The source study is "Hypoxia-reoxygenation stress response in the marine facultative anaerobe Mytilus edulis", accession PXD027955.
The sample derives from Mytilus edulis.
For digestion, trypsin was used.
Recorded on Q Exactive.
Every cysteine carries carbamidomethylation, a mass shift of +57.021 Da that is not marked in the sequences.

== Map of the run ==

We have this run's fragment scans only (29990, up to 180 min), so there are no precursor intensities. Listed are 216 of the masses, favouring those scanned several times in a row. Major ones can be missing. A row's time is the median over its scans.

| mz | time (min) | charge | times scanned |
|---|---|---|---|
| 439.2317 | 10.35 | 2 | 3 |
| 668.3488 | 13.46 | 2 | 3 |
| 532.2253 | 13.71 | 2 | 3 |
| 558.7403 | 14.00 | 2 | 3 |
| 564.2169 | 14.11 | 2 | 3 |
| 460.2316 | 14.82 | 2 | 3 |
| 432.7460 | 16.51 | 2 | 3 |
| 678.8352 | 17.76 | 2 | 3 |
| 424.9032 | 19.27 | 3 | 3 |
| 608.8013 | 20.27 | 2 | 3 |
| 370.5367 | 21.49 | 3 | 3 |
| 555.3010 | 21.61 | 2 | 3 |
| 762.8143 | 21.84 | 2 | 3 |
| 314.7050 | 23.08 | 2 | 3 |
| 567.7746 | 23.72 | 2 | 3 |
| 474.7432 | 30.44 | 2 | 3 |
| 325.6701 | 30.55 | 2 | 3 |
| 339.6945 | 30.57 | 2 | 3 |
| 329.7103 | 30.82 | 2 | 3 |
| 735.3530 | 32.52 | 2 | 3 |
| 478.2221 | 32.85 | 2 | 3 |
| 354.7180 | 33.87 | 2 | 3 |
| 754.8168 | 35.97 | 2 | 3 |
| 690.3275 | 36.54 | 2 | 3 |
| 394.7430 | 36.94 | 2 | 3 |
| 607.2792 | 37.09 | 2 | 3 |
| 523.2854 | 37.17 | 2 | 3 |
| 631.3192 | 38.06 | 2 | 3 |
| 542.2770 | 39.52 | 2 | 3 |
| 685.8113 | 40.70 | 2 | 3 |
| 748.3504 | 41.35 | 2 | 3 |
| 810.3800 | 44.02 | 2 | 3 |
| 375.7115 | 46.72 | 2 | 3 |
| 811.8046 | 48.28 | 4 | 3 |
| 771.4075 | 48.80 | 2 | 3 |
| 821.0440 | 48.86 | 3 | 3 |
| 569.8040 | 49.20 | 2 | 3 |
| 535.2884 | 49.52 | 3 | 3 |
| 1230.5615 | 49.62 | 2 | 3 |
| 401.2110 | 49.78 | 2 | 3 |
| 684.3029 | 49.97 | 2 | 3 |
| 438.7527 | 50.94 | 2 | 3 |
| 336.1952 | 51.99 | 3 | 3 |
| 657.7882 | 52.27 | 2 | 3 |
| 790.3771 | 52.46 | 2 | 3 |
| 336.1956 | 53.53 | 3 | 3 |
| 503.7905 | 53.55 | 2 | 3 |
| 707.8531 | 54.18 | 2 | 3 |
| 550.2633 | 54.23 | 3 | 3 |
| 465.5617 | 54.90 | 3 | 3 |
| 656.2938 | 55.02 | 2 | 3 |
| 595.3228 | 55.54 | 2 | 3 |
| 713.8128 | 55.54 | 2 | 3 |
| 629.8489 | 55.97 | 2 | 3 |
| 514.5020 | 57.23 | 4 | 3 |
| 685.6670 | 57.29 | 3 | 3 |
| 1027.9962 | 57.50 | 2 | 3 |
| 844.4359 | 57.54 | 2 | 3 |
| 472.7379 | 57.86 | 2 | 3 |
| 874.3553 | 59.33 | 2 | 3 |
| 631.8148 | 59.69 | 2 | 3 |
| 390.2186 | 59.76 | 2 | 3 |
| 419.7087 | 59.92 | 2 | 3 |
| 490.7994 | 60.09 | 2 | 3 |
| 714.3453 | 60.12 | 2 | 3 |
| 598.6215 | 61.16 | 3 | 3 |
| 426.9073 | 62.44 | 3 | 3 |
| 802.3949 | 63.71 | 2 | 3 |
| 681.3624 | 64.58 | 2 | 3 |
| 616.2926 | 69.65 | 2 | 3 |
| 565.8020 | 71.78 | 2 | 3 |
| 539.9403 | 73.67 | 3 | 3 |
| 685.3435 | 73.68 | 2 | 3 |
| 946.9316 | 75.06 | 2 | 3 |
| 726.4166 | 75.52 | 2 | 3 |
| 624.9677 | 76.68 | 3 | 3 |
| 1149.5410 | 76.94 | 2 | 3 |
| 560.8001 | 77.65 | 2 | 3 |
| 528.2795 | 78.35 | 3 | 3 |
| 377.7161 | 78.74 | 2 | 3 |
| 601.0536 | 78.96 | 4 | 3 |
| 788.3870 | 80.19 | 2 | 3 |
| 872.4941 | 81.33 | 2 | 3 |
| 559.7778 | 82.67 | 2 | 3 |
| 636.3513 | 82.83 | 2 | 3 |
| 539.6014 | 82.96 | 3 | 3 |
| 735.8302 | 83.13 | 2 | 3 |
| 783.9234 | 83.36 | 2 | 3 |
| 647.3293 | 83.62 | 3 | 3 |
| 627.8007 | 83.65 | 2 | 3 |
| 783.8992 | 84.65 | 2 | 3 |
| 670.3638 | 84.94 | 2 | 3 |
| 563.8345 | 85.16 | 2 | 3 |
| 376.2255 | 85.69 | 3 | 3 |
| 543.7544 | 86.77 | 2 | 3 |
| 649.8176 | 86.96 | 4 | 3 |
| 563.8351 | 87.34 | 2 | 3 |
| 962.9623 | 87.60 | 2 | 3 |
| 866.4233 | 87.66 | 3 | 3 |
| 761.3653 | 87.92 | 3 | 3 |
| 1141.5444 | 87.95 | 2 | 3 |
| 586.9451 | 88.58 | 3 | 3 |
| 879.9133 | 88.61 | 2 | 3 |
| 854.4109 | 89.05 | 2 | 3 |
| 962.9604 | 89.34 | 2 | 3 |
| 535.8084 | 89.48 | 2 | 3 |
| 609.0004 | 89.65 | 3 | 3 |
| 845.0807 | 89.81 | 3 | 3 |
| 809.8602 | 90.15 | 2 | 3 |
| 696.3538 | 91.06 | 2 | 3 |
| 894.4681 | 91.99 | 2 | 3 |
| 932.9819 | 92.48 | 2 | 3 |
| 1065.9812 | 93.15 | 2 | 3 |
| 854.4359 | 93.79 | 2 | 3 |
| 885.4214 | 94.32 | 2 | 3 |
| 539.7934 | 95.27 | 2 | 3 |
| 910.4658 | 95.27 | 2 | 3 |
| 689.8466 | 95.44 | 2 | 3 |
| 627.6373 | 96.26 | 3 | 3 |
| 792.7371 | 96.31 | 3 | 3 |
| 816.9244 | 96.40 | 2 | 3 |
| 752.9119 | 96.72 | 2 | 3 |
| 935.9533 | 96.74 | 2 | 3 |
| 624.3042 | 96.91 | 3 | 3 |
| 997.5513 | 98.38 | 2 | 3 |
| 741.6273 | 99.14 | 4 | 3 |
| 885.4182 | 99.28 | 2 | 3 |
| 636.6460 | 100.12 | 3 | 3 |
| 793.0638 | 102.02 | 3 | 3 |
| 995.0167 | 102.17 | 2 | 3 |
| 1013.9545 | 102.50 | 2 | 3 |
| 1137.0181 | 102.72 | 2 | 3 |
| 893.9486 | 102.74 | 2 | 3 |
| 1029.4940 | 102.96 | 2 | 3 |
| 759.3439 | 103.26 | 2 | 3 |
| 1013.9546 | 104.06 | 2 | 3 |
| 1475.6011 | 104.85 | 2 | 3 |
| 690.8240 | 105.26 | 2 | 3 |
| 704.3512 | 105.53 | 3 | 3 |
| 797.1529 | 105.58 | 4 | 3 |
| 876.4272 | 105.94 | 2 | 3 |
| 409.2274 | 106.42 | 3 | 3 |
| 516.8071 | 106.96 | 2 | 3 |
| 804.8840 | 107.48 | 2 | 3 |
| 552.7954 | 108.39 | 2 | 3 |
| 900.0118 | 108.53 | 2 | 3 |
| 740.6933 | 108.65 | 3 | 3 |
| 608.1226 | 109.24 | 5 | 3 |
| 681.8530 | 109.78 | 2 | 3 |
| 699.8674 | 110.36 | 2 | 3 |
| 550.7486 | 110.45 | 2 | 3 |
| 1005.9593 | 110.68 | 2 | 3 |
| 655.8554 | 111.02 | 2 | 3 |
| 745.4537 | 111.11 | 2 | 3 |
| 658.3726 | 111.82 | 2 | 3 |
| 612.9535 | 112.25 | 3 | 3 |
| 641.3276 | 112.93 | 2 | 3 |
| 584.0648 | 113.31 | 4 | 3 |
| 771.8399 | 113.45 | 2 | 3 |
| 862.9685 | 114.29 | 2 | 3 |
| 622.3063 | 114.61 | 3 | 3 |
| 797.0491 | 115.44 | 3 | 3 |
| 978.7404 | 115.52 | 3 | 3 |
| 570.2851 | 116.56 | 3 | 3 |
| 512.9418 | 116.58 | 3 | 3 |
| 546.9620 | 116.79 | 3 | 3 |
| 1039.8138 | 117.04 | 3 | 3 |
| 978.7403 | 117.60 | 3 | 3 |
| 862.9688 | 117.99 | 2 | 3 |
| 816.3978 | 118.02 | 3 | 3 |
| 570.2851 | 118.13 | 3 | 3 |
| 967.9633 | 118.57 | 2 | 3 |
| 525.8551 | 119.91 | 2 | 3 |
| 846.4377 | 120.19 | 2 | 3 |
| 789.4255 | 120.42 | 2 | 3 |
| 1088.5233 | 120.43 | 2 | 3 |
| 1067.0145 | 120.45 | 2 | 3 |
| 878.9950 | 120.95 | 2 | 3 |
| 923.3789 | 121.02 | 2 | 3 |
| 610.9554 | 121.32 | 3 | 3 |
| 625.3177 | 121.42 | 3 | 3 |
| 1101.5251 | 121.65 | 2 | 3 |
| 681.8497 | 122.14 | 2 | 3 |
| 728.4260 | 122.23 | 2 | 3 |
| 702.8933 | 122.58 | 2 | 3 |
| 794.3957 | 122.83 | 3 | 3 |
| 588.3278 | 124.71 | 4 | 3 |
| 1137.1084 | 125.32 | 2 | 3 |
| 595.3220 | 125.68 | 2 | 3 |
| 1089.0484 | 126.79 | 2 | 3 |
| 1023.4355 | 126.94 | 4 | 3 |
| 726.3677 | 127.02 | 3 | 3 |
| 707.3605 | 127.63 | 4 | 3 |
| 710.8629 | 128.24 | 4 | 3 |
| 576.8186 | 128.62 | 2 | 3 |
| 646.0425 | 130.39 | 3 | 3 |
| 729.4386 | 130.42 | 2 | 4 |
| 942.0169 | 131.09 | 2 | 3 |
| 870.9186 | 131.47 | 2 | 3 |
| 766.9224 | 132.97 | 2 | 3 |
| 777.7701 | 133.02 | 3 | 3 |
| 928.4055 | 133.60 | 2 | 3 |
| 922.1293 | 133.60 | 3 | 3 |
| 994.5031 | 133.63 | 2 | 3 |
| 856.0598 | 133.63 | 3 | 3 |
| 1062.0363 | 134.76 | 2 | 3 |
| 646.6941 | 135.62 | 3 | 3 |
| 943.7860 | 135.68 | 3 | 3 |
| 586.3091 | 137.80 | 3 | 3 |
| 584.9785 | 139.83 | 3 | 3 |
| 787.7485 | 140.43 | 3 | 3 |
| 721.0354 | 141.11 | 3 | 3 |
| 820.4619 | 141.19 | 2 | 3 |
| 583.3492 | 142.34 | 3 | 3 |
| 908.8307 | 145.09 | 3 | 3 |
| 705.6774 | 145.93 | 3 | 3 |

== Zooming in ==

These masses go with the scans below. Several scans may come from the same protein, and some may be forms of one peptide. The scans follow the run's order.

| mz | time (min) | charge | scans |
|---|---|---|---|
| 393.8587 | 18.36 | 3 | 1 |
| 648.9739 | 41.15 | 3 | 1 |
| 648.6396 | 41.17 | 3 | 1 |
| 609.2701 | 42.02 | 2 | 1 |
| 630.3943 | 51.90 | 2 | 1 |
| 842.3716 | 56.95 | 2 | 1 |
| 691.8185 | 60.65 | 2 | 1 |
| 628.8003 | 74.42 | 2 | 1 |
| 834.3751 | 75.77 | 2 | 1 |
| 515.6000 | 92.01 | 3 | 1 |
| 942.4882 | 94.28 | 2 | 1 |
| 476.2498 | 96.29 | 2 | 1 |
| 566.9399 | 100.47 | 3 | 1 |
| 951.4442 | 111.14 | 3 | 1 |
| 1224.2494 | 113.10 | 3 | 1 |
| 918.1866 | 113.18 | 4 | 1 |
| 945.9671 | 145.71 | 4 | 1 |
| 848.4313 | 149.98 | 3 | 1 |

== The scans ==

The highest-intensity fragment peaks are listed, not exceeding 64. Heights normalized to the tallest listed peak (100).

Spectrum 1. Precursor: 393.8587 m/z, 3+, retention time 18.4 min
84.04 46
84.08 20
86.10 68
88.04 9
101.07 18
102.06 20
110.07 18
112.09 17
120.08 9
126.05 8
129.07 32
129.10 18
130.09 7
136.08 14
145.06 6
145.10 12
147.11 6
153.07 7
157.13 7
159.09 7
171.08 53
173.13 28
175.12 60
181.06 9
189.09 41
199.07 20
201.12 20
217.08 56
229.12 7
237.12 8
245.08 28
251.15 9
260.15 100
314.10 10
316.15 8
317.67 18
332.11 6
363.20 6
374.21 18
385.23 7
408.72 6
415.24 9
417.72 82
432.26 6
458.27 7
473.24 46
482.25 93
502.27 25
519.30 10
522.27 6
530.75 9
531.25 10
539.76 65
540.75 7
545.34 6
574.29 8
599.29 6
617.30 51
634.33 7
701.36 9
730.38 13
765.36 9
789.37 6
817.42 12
Hits: {"TDESLDSTRR": "near certain, 99%"}
Protein: Synaptosomal-associated protein (MEDL_64888, A0A8S3VAL0)
Fragment ions: 84.04 is E-H2O immonium, 86.10 is L/I immonium, 88.04 is D immonium, 102.06 is E immonium, 112.09 is R-NH3 immonium, 173.13 is internal SL-CO, 175.12 is y1, 189.09 is a2, 199.07 is b2-H2O, 201.12 is internal SL, 217.08 is b2, 229.12 is internal LD, 245.08 is internal DE, 251.15 is y4-H2O++, 260.15 is y4++, 314.10 is internal DES-H2O, 316.15 is internal SLD, 317.67 is y5++, 332.11 is internal DES, 374.21 is y6++, 408.72 is y7-H2O++, 415.24 is y3-NH3, 417.72 is y7++, 473.24 is y8-H2O++, 482.25 is y8++, 502.27 is y4-NH3, 519.30 is y4, 530.75 is y9-H2O++, 531.25 is y9-H2O++ iso1, 539.76 is y9++, 617.30 is y5-NH3, 634.33 is y5, 730.38 is y6-NH3, 817.42 is y7-NH3

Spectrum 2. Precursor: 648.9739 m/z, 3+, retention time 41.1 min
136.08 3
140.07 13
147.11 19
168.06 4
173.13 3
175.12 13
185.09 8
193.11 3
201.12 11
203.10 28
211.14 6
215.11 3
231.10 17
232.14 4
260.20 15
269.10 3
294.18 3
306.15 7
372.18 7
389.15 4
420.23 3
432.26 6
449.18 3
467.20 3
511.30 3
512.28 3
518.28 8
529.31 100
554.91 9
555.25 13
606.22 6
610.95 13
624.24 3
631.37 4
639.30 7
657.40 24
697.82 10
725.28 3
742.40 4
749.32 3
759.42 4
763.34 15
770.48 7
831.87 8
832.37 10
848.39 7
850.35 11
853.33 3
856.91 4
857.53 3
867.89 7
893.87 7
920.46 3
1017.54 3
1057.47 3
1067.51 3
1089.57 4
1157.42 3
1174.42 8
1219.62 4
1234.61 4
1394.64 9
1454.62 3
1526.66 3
Hits: {"IPAHMCGCCSLKPTVGR selected as M+1": "near certain, 99%"}
Protein: fatty acid amide hydrolase (MEDL_43801, A0A8S3TKX3)
Fragment ions: 173.13 is internal SL-CO, 175.12 is y1, 201.12 is internal SL, 211.14 is b2, 215.11 is y2-NH3, 232.14 is y2, 269.10 is internal HM, 306.15 is internal PAH, 432.26 is y4, 511.30 is y5-H2O, 512.28 is y5-NH3, 529.31 is y5, 554.91 is y14+++, 555.25 is y14+++ iso1, 610.95 is y16+++, 657.40 is y6, 697.82 is y12++, 749.32 is b7-H2O, 763.34 is y13++, 770.48 is y7, 831.87 is y14++, 832.37 is y14++ iso1, 856.91 is b15++, 857.53 is y8, 1017.54 is y9, 1174.42 is b10, 1234.61 is y11, 1394.64 is y12

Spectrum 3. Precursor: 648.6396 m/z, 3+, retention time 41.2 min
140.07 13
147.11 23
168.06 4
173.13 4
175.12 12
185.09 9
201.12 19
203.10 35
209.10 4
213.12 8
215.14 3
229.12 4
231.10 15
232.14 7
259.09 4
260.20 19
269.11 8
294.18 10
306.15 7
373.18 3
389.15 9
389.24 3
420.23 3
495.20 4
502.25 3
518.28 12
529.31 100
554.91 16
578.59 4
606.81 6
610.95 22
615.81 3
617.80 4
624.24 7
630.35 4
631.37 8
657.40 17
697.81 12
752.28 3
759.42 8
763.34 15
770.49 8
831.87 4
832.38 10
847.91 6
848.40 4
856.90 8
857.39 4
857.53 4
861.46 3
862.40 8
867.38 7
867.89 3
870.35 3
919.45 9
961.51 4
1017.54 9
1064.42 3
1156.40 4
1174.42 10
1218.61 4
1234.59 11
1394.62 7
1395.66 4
Hits: {"IPAHMCGCCSLKPTVGR": "near certain, 99%"}
Protein: fatty acid amide hydrolase (MEDL_43801, A0A8S3TKX3)
Fragment ions: 175.12 is y1, 232.14 is y2, 306.15 is internal PAH, 529.31 is y5, 554.91 is y14+++, 578.59 is y15+++, 610.95 is y16+++, 617.80 is y11++, 657.40 is y6, 697.81 is y12++, 763.34 is y13++, 770.49 is y7, 831.87 is y14++, 856.90 is b15++, 857.53 is y8, 867.38 is y15++, 1017.54 is y9, 1156.40 is b10-H2O, 1174.42 is b10, 1234.59 is y11, 1394.62 is y12

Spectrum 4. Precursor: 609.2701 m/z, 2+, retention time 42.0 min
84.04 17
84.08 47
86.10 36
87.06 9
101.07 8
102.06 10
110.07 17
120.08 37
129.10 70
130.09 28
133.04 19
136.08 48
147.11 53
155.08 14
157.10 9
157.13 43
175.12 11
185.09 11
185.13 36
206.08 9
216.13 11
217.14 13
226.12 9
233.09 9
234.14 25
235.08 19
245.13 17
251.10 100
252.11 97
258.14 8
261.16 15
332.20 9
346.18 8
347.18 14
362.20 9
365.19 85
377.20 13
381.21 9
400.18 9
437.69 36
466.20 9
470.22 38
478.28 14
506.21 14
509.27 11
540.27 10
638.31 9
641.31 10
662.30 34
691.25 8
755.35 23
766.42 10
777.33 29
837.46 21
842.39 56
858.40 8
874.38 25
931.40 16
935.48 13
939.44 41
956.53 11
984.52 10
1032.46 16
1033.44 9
Hits: {"DYPSNTYTEK": "near certain, 99%"}
Protein: fatty acid amide hydrolase (MEDL_43801, A0A8S3TKX3)
Fragment ions: 84.04 is E-H2O immonium, 84.08 is K-NH3 immonium, 87.06 is N immonium, 102.06 is E immonium, 129.10 is y1-H2O, 130.09 is y1-NH3, 136.08 is Y immonium, 147.11 is y1, 251.10 is a2, 258.14 is y2-H2O, 377.20 is y3, 400.18 is internal PSNT, 470.22 is y8++, 540.27 is y4, 641.31 is y5, 755.35 is y6, 842.39 is y7, 939.44 is y8

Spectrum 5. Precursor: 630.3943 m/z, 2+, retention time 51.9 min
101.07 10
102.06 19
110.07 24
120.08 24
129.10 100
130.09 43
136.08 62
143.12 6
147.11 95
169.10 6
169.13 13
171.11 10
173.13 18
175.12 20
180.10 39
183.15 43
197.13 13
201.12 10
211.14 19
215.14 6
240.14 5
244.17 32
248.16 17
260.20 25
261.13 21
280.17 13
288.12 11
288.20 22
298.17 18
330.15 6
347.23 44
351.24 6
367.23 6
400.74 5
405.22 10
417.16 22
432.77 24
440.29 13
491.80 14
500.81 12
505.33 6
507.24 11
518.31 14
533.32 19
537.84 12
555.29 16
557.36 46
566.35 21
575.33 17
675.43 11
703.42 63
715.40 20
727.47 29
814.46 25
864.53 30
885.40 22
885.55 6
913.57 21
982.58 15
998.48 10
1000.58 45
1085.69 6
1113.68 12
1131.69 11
Hits: {"KGPLHGIPISLK": "near certain, 99%"}
Protein: fatty acid amide hydrolase (MEDL_43801, A0A8S3TKX3)
Fragment ions: 110.07 is H immonium, 129.10 is y1-H2O, 130.09 is y1-NH3, 143.12 is internal GI-CO, 147.11 is y1, 169.10 is b2-NH3, 171.11 is internal GI, 173.13 is internal IS-CO, 183.15 is internal PL-CO, 201.12 is internal IS, 211.14 is internal PL, 260.20 is y2, 280.17 is internal PIS-H2O, 298.17 is internal PIS, 347.23 is y3, 400.74 is b8++, 405.22 is internal GPLH, 432.77 is y8++, 491.80 is b10-H2O++, 500.81 is b10++, 505.33 is a5, 518.31 is internal PLHGI, 533.32 is b5, 537.84 is y10++, 557.36 is y5, 566.35 is y11++, 675.43 is a7, 703.42 is b7, 727.47 is y7, 864.53 is y8, 913.57 is b9, 982.58 is b10-H2O, 1000.58 is b10, 1085.69 is a11, 1113.68 is b11, 1131.69 is y11

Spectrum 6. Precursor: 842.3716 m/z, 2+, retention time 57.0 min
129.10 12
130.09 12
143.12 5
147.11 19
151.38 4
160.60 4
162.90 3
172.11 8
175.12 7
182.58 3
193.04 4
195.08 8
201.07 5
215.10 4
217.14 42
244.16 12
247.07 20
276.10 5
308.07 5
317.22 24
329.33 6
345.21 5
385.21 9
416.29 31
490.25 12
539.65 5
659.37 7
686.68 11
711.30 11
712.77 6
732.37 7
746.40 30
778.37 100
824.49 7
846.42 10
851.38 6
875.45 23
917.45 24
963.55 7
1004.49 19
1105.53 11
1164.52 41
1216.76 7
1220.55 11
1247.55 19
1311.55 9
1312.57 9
Hits: {"MLQM(ox)CEESQDVGIK": "near certain, 98%"}
Protein: Synaptosomal-associated protein (MEDL_64888, A0A8S3VAL0)
Fragment ions: 129.10 is y1-H2O, 130.09 is y1-NH3, 147.11 is y1, 215.10 is internal DV, 217.14 is a2, 308.07 is internal M(ox)C, 317.22 is y3, 385.21 is internal DVGI, 416.29 is y4, 659.37 is y6, 711.30 is y12-H2O++, 746.40 is y7, 875.45 is y8, 1004.49 is y9, 1164.52 is y10, 1247.55 is y11-CH4SO, 1311.55 is y11

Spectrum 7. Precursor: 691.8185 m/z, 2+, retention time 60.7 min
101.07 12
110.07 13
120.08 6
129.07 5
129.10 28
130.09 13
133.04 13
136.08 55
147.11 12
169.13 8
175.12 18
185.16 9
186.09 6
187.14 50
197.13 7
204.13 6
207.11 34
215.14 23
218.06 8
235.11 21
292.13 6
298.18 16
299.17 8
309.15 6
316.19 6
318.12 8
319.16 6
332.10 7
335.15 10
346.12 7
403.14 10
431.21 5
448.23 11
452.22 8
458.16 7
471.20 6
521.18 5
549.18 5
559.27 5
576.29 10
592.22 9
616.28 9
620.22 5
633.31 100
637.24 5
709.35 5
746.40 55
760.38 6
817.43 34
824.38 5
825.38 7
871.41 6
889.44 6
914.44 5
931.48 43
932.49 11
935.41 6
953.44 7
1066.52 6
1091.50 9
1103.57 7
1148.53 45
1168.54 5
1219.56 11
Hits: {"YAGCNAIGQLCR": "near certain, 99%"}
Protein: IPO5 (MEDL_68270, A0A8S3VRB9)
Fragment ions: 101.07 is Q immonium, 129.07 is internal AG, 133.04 is C(cam) immonium, 136.08 is Y immonium, 175.12 is y1, 186.09 is internal NA, 207.11 is a2, 218.06 is internal GC, 235.11 is b2, 292.13 is b3, 318.12 is y2-NH3, 332.10 is internal GCN, 335.15 is y2, 346.12 is internal CNA, 403.14 is internal AGCN, 431.21 is y3-NH3, 448.23 is y3, 549.18 is b5-NH3, 559.27 is y4-NH3, 576.29 is y4, 616.28 is y5-NH3, 620.22 is b6-NH3, 633.31 is y5, 637.24 is b6, 746.40 is y6, 817.43 is y7, 914.44 is y8-NH3, 931.48 is y8, 935.41 is b9, 1091.50 is y9, 1148.53 is y10, 1219.56 is y11

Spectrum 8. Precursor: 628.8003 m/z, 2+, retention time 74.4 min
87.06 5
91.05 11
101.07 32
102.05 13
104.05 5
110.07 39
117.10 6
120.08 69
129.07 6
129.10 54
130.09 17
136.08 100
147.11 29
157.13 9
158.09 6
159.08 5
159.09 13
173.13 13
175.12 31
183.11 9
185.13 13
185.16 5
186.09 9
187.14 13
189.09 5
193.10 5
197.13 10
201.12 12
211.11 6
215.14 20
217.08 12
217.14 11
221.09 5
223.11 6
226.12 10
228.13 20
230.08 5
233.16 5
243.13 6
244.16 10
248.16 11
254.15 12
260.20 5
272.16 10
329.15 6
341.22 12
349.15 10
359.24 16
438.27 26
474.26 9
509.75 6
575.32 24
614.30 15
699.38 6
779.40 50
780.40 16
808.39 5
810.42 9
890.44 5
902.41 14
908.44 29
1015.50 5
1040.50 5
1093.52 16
Hits: {"YGQEGFTDALR": "near certain, 99%"}
Protein: E1.1.1.30 (MEDL_60520, A0A8S3UT77)
Fragment ions: 101.07 is Q immonium, 102.05 is E immonium, 120.08 is F immonium, 136.08 is Y immonium, 158.09 is y1-NH3, 175.12 is y1, 193.10 is a2, 221.09 is b2, 349.15 is b3, 359.24 is y3, 474.26 is y4, 509.75 is y9-H2O++, 575.32 is y5, 779.40 is y7, 890.44 is y8-H2O, 908.44 is y8, 1093.52 is y10

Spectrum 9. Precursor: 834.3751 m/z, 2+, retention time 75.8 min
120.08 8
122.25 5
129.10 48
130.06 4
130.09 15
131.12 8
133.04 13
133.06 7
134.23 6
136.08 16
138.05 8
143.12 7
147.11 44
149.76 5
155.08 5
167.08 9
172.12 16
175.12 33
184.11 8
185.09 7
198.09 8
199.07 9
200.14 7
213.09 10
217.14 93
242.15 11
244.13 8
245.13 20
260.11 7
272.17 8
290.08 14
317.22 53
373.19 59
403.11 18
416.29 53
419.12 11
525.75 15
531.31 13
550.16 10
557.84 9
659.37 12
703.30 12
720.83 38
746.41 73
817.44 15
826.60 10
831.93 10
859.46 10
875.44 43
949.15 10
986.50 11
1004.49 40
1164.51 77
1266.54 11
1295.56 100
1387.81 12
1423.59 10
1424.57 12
Compared with scan 6, the neutral mass is about 15.99 Da lighter. The peaks in common include scan 6's y1, y3, y4, y6, y7, y8, y9 and y10. Shifted by that mass: scan 6's y11 to 1295.56.
Hits: {"MLQMCEESQDVGIK": "near certain, 99%"}
Protein: Synaptosomal-associated protein (MEDL_64888, A0A8S3VAL0)
Fragment ions: 129.10 is y1-H2O, 130.09 is y1-NH3, 133.04 is C(cam) immonium, 147.11 is y1, 217.14 is a2, 242.15 is internal LQ, 245.13 is b2, 260.11 is internal QM, 290.08 is internal CE, 317.22 is y3, 373.19 is b3, 416.29 is y4, 419.12 is internal CEE, 531.31 is y5, 550.16 is internal MCEE, 659.37 is y6, 703.30 is y12-H2O++, 746.41 is y7, 875.44 is y8, 1004.49 is y9, 1164.51 is y10, 1295.56 is y11

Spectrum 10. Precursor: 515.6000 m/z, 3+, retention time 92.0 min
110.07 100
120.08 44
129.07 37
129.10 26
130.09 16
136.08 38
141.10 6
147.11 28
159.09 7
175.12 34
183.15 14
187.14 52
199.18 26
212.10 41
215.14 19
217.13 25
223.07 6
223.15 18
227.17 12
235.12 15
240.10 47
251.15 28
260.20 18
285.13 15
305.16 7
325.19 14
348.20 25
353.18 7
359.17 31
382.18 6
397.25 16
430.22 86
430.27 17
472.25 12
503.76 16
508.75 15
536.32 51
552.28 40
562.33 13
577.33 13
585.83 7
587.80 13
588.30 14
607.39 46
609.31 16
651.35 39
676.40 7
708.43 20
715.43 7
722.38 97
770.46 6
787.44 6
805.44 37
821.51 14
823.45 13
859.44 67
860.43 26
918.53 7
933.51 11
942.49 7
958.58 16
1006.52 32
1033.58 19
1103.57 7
Hits: {"EQIAPFHADFTIR": "near certain, 99%"}
Protein: COG3 (MEDL_28504, A0A8S3S6I3)
Fragment ions: 110.07 is H immonium, 120.08 is F immonium, 175.12 is y1, 187.14 is internal TI-CO, 215.14 is internal TI, 240.10 is b2-H2O, 285.13 is internal FH, 353.18 is b3-H2O, 382.18 is internal PFH, 430.22 is y7++, 503.76 is y8++, 536.32 is y4, 552.28 is y9++, 587.80 is y10++, 588.30 is y10++ iso1, 651.35 is y5, 722.38 is y6, 859.44 is y7, 1006.52 is y8, 1103.57 is y9
Another precursor seems to contribute: IPNFLHLTPIHIK, 3+, precursor 514.98. Ions: 147.11 is y1, 260.20 is y2, 325.19 is b3, 397.25 is y3, 472.25 is b4, 607.39 is y5, 708.43 is y6, 958.58 is y8, 1033.58 is b9

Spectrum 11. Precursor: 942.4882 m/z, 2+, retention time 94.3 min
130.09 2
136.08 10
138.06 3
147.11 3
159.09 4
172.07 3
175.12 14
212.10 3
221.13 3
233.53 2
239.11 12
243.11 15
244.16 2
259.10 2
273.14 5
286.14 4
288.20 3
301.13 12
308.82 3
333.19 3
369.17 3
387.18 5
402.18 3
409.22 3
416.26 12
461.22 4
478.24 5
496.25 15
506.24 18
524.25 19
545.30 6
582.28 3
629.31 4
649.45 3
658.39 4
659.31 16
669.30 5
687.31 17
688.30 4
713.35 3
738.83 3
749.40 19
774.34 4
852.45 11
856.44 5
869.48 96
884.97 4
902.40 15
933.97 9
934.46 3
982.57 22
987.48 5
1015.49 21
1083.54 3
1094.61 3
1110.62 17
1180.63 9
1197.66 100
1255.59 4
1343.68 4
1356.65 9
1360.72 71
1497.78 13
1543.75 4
Hits: {"DGLTHYSQLPNIEQLR": "near certain, 99%"}
Protein: Large ribosomal subunit protein uL10m (MEDL_53438, A0A8S3U6I3)
Fragment ions: 136.08 is Y immonium, 175.12 is y1, 212.10 is internal PN, 239.11 is internal TH, 273.14 is internal HY-CO, 286.14 is b3, 288.20 is y2, 301.13 is internal HY, 369.17 is b4-H2O, 387.18 is b4, 402.18 is internal THY, 409.22 is internal GLTH, 416.26 is y3, 496.25 is a5, 506.24 is b5-H2O, 524.25 is b5, 545.30 is y4, 582.28 is internal PNIEQ, 658.39 is y5, 659.31 is a6, 669.30 is b6-H2O, 687.31 is b6, 749.40 is y12++, 774.34 is b7, 852.45 is y7-NH3, 869.48 is y7, 884.97 is y15++, 902.40 is b8, 933.97 is p-NH3++, 982.57 is y8, 1015.49 is b9, 1110.62 is y9, 1180.63 is y10-NH3, 1197.66 is y10, 1343.68 is y11-NH3, 1360.72 is y11, 1497.78 is y12

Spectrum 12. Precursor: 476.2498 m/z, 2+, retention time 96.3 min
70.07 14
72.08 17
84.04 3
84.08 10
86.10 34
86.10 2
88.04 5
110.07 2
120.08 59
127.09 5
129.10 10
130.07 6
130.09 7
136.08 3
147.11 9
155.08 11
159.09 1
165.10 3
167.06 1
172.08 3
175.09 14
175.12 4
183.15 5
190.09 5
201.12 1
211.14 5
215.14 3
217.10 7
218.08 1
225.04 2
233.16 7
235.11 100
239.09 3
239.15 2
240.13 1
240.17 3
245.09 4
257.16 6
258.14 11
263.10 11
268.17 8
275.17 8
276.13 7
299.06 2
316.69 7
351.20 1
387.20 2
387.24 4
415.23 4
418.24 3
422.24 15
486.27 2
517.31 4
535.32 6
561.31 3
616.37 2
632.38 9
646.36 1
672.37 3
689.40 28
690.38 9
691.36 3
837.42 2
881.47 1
Hits: {"DFGPLFQK": "near certain, 99%"}
Protein: IPO5 (MEDL_68270, A0A8S3VRB9)
Fragment ions: 70.07 is P immonium, 84.04 is Q-NH3 immonium, 84.08 is K-NH3 immonium, 86.10 is L/I immonium, 88.04 is a1, 120.08 is F immonium, 127.09 is internal GP-CO, 129.10 is y1-H2O, 130.09 is y1-NH3, 147.11 is y1, 155.08 is internal GP, 183.15 is internal PL-CO, 211.14 is internal PL, 235.11 is a2, 245.09 is b2-H2O, 257.16 is y2-H2O, 258.14 is y2-NH3, 263.10 is b2, 268.17 is y4++, 275.17 is y2, 276.13 is internal FQ, 316.69 is y5++, 415.23 is internal FGPL, 422.24 is y3, 486.27 is internal PLFQ, 517.31 is y4-H2O, 535.32 is y4, 632.38 is y5, 672.37 is y6-NH3, 689.40 is y6

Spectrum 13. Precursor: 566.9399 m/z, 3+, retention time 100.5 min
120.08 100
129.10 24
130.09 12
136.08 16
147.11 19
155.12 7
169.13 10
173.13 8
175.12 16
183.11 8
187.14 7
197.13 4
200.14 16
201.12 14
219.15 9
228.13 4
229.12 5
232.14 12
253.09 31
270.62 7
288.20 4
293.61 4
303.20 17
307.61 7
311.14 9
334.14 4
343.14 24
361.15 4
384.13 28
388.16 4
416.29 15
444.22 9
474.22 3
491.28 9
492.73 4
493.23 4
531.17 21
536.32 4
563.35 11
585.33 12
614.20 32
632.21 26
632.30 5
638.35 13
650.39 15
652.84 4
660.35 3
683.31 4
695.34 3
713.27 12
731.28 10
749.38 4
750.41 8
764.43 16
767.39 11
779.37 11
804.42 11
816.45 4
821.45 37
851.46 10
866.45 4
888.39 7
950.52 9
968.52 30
Hits: {"DHMM(ox)TVFGNSFLGVK": "very likely, 95%"}
Protein: fatty acid amide hydrolase (MEDL_43801, A0A8S3TKX3)
Fragment ions: 120.08 is F immonium, 129.10 is y1-H2O, 130.09 is y1-NH3, 147.11 is y1, 173.13 is internal TV-CO, 183.11 is internal TV-H2O, 201.12 is internal TV, 253.09 is b2, 303.20 is y3, 307.61 is b5-H2O++, 384.13 is b3, 416.29 is y4, 531.17 is b4, 563.35 is y5, 614.20 is b5-H2O, 632.21 is b5, 650.39 is y6, 713.27 is b6-H2O, 731.28 is b6, 764.43 is y7, 804.42 is y8-NH3, 821.45 is y8, 968.52 is y9

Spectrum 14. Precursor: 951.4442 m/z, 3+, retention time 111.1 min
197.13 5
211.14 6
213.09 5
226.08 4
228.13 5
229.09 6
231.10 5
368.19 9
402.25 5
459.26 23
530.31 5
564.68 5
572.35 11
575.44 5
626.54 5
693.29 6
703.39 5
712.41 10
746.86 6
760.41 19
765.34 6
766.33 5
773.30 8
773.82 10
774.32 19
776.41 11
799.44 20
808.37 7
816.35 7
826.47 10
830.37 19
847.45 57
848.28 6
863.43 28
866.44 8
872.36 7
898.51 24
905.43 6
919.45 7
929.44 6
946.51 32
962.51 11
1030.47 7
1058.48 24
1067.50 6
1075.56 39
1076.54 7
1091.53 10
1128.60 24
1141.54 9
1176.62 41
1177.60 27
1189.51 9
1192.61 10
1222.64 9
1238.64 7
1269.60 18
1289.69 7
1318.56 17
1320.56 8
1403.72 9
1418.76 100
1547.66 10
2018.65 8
Hits: {"ITNDAREEEM(ox)ENNLTEVSGMLGNLR selected as M+1": "likely, 80%", "ITNDAREEEM(ox)EN(deam)NLTEVSGMLGNLR": "long shot, 10%"}
The 1 Da shift has two readings: isotope or deamidation.
Protein: Synaptosomal-associated protein (MEDL_64888, A0A8S3VAL0)
Fragment ions under the best match: 197.13 is b2-H2O, 402.25 is y3, 459.26 is y4, 572.35 is y5, 703.39 is y6, 760.41 is y7, 773.30 is b13-NH3++, 847.45 is y8, 929.44 is b8, 946.51 is y9, 1058.48 is b9, 1075.56 is y10, 1176.62 is y11, 1289.69 is y12, 1403.72 is y13

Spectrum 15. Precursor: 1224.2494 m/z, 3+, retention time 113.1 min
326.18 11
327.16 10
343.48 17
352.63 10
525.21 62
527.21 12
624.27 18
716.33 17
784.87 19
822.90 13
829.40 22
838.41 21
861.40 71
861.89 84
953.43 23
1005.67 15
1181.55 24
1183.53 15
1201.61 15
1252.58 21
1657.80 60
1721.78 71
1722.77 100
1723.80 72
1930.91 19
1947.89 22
Hits: {"LSDKGQNDFGTGQTLVNATPGPM(ox)AAEVDTLVSCMK selected as M+2": "toss-up, 45%", "LSDKGQNDFGTGQTLVNATP(ox)GPMAAEVDTLVSCMK selected as M+2": "long shot, 5%"}
Localization is not certain.
Protein: fatty acid amide hydrolase (MEDL_43801, A0A8S3TKX3), if the peptide is right
Fragment ions under the best match: 525.21 is y4, 624.27 is y5, 716.33 is b14-H2O++, 822.90 is b16-NH3++, 838.41 is y7, 861.40 is y16++, 861.89 is y16++ iso1, 953.43 is y8, 1181.55 is y10, 1252.58 is y11, 1721.78 is y16, 1722.77 is y16 iso1, 1930.91 is b19-NH3

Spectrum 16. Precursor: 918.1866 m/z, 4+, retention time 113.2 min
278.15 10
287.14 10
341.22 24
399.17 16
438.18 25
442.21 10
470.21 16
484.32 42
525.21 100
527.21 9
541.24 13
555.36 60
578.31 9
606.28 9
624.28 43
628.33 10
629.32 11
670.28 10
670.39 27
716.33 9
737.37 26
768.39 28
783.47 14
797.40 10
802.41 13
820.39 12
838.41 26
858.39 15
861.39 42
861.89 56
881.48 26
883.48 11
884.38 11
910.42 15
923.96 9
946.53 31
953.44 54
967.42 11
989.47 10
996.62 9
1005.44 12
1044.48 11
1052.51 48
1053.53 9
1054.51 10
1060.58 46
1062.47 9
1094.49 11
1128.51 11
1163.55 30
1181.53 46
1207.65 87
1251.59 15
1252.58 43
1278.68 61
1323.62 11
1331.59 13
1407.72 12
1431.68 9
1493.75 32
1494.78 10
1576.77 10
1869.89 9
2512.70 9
Hits: {"LSDKGQNDFGTGQTLVNATPGPM(ox)AAEVDTLVSCMK selected as M+1": "likely, 75%", "LSDKGQNDFGTGQTLVNATP(ox)GPMAAEVDTLVSCMK selected as M+1": "long shot, 10%", "LSDKGQNDFGTGQTLVN(deam)ATPGPM(ox)AAEVDTLVSCMK": "long shot, 5%"}
Protein: fatty acid amide hydrolase (MEDL_43801, A0A8S3TKX3)
Fragment ions under the best match: 278.15 is y2, 287.14 is internal TGQ, 399.17 is internal PGPM(ox), 438.18 is y3, 470.21 is internal PGPM(ox)A, 525.21 is y4, 541.24 is internal PGPM(ox)AA, 606.28 is y5-H2O, 624.28 is y5, 629.32 is b6, 716.33 is b14-H2O++, 737.37 is y6, 820.39 is y7-H2O, 838.41 is y7, 858.39 is b8, 861.39 is y16++, 861.89 is y16++ iso1, 953.44 is y8, 1005.44 is b9, 1044.48 is b10-H2O, 1052.51 is y9, 1062.47 is b10, 1181.53 is y10, 1252.58 is y11, 1323.62 is y12, 1331.59 is b13-NH3

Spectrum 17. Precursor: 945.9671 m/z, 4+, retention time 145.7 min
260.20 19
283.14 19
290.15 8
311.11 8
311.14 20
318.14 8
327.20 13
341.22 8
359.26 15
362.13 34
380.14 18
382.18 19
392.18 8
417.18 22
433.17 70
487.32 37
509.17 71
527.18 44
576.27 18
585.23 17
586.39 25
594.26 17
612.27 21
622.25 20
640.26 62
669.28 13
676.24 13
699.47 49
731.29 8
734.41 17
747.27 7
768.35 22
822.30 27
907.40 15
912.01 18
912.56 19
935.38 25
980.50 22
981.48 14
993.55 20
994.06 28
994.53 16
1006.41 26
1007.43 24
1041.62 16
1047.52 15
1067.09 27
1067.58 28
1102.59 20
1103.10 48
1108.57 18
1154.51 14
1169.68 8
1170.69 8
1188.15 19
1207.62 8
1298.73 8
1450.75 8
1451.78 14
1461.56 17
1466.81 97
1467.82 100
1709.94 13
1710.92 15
Hits: {"ESYM(ox)IPGYDCTAGLAFYLDKPAEQENVLVQVLK selected as M+3": "near certain, 99%"}
Protein: fatty acid amide hydrolase (MEDL_43801, A0A8S3TKX3)
Fragment ions: 260.20 is y2, 283.14 is internal FY-CO, 311.11 is internal YM(ox), 311.14 is internal FY, 318.14 is internal PGY, 327.20 is internal NVL, 341.22 is internal LVQ, 359.26 is y3, 362.13 is b3-H2O, 380.14 is b3, 382.18 is internal AFY, 392.18 is internal YLD, 433.17 is internal PGYD, 487.32 is y4, 509.17 is b4-H2O, 527.18 is b4, 576.27 is b5-CH4SO, 586.39 is y5, 612.27 is a5, 622.25 is b5-H2O, 640.26 is b5, 669.28 is internal PAEQEN, 699.47 is y6, 912.01 is y16++, 993.55 is y17++, 1041.62 is y9, 1102.59 is y19++, 1103.10 is y19++ iso1, 1169.68 is y10, 1170.69 is y10 iso1, 1298.73 is y11, 1461.56 is b13, 1466.81 is y13, 1467.82 is y13 iso1, 1709.94 is y15

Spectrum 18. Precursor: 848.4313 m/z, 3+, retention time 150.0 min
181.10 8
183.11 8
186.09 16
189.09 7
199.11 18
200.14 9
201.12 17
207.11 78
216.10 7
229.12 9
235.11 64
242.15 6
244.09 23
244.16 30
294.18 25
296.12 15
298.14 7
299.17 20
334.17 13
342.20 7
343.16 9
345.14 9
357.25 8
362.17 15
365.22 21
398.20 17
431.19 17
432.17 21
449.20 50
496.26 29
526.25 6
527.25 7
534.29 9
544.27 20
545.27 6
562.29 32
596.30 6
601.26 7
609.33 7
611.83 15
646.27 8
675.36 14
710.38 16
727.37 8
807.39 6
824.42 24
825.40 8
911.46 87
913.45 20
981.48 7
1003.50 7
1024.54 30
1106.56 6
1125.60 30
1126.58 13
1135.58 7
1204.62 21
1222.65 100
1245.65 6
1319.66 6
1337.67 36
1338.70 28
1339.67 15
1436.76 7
Hits: {"SFVDILSTDQVDPTISNTIMAFK selected as M+1": "near certain, 99%"}
Protein: fatty acid amide hydrolase (MEDL_43801, A0A8S3TKX3)
Fragment ions: 181.10 is internal PT-H2O, 183.11 is y3++, 189.09 is internal ST, 199.11 is internal PT, 201.12 is internal LS, 207.11 is a2, 216.10 is internal NT, 229.12 is internal DI, 235.11 is b2, 244.09 is internal DQ, 294.18 is y2, 334.17 is b3, 342.20 is internal DIL, 343.16 is internal DQV, 345.14 is internal TDQ, 362.17 is internal FVD, 365.22 is y3, 431.19 is b4-H2O, 432.17 is internal STDQ, 449.20 is b4, 496.26 is y4, 534.29 is a5, 544.27 is b5-H2O, 562.29 is b5, 609.33 is y5, 611.83 is y11++, 675.36 is b6, 710.38 is y6, 824.42 is y7, 911.46 is y8, 1024.54 is y9, 1125.60 is y10, 1204.62 is y11-H2O, 1222.65 is y11, 1319.66 is y12-H2O, 1337.67 is y12, 1436.76 is y13

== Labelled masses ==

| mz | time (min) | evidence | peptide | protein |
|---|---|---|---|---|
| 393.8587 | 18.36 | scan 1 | TDESLDSTRR | Synaptosomal-associated protein (A0A8S3VAL0) |
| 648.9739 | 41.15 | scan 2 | IPAHMCGCCSLKPTVGR selected as M+1 | fatty acid amide hydrolase (A0A8S3TKX3) |
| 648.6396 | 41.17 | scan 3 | IPAHMCGCCSLKPTVGR | fatty acid amide hydrolase (A0A8S3TKX3) |
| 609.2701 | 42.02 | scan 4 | DYPSNTYTEK | fatty acid amide hydrolase (A0A8S3TKX3) |
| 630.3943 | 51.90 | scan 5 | KGPLHGIPISLK | fatty acid amide hydrolase (A0A8S3TKX3) |
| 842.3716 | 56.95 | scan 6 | MLQM(ox)CEESQDVGIK | Synaptosomal-associated protein (A0A8S3VAL0) |
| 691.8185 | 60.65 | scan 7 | YAGCNAIGQLCR | IPO5 (A0A8S3VRB9) |
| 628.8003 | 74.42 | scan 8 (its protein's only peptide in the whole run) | YGQEGFTDALR | E1.1.1.30 (A0A8S3UT77) (rests on one peptide) |
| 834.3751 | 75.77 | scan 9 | MLQMCEESQDVGIK | Synaptosomal-associated protein (A0A8S3VAL0) |
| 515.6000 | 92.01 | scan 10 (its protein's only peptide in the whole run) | EQIAPFHADFTIR | COG3 (A0A8S3S6I3) (rests on one peptide) |
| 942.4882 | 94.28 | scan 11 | DGLTHYSQLPNIEQLR | Large ribosomal subunit protein uL10m (A0A8S3U6I3) |
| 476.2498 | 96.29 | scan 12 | DFGPLFQK | IPO5 (A0A8S3VRB9) |
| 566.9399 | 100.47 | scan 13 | DHMM(ox)TVFGNSFLGVK | fatty acid amide hydrolase (A0A8S3TKX3) |
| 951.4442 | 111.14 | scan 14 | ITNDAREEEM(ox)ENNLTEVSGMLGNLR selected as M+1 (uncertain) | Synaptosomal-associated protein (A0A8S3VAL0) |
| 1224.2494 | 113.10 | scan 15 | LSDKGQNDFGTGQTLVNATPGPM(ox)AAEVDTLVSCMK selected as M+2 (only a guess) | fatty acid amide hydrolase (A0A8S3TKX3), if the peptide is right |
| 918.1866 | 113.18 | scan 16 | LSDKGQNDFGTGQTLVNATPGPM(ox)AAEVDTLVSCMK selected as M+1 (modification uncertain) | fatty acid amide hydrolase (A0A8S3TKX3) |
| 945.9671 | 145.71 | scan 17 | ESYM(ox)IPGYDCTAGLAFYLDKPAEQENVLVQVLK selected as M+3 | fatty acid amide hydrolase (A0A8S3TKX3) |
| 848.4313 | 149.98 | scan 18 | SFVDILSTDQVDPTISNTIMAFK selected as M+1 | fatty acid amide hydrolase (A0A8S3TKX3) |

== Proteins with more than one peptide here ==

- Scans 1, 6, 9 and 14: 3 peptides of Synaptosomal-associated protein (MEDL_64888, A0A8S3VAL0). These scans cover residues 25-48 and 127-151 of its 196 residues.
- Scans 2, 3, 4, 5, 13, 16, 17 and 18: 7 peptides of fatty acid amide hydrolase (MEDL_43801, A0A8S3TKX3). These scans cover residues 149-193, 262-313, 404-426, 445-459 and 543-552 of its 738 residues. Scan 15 may belong here too.
- Scans 7 and 12: 2 peptides of IPO5 (MEDL_68270, A0A8S3VRB9). These scans cover residues 414-433 of its 1093 residues.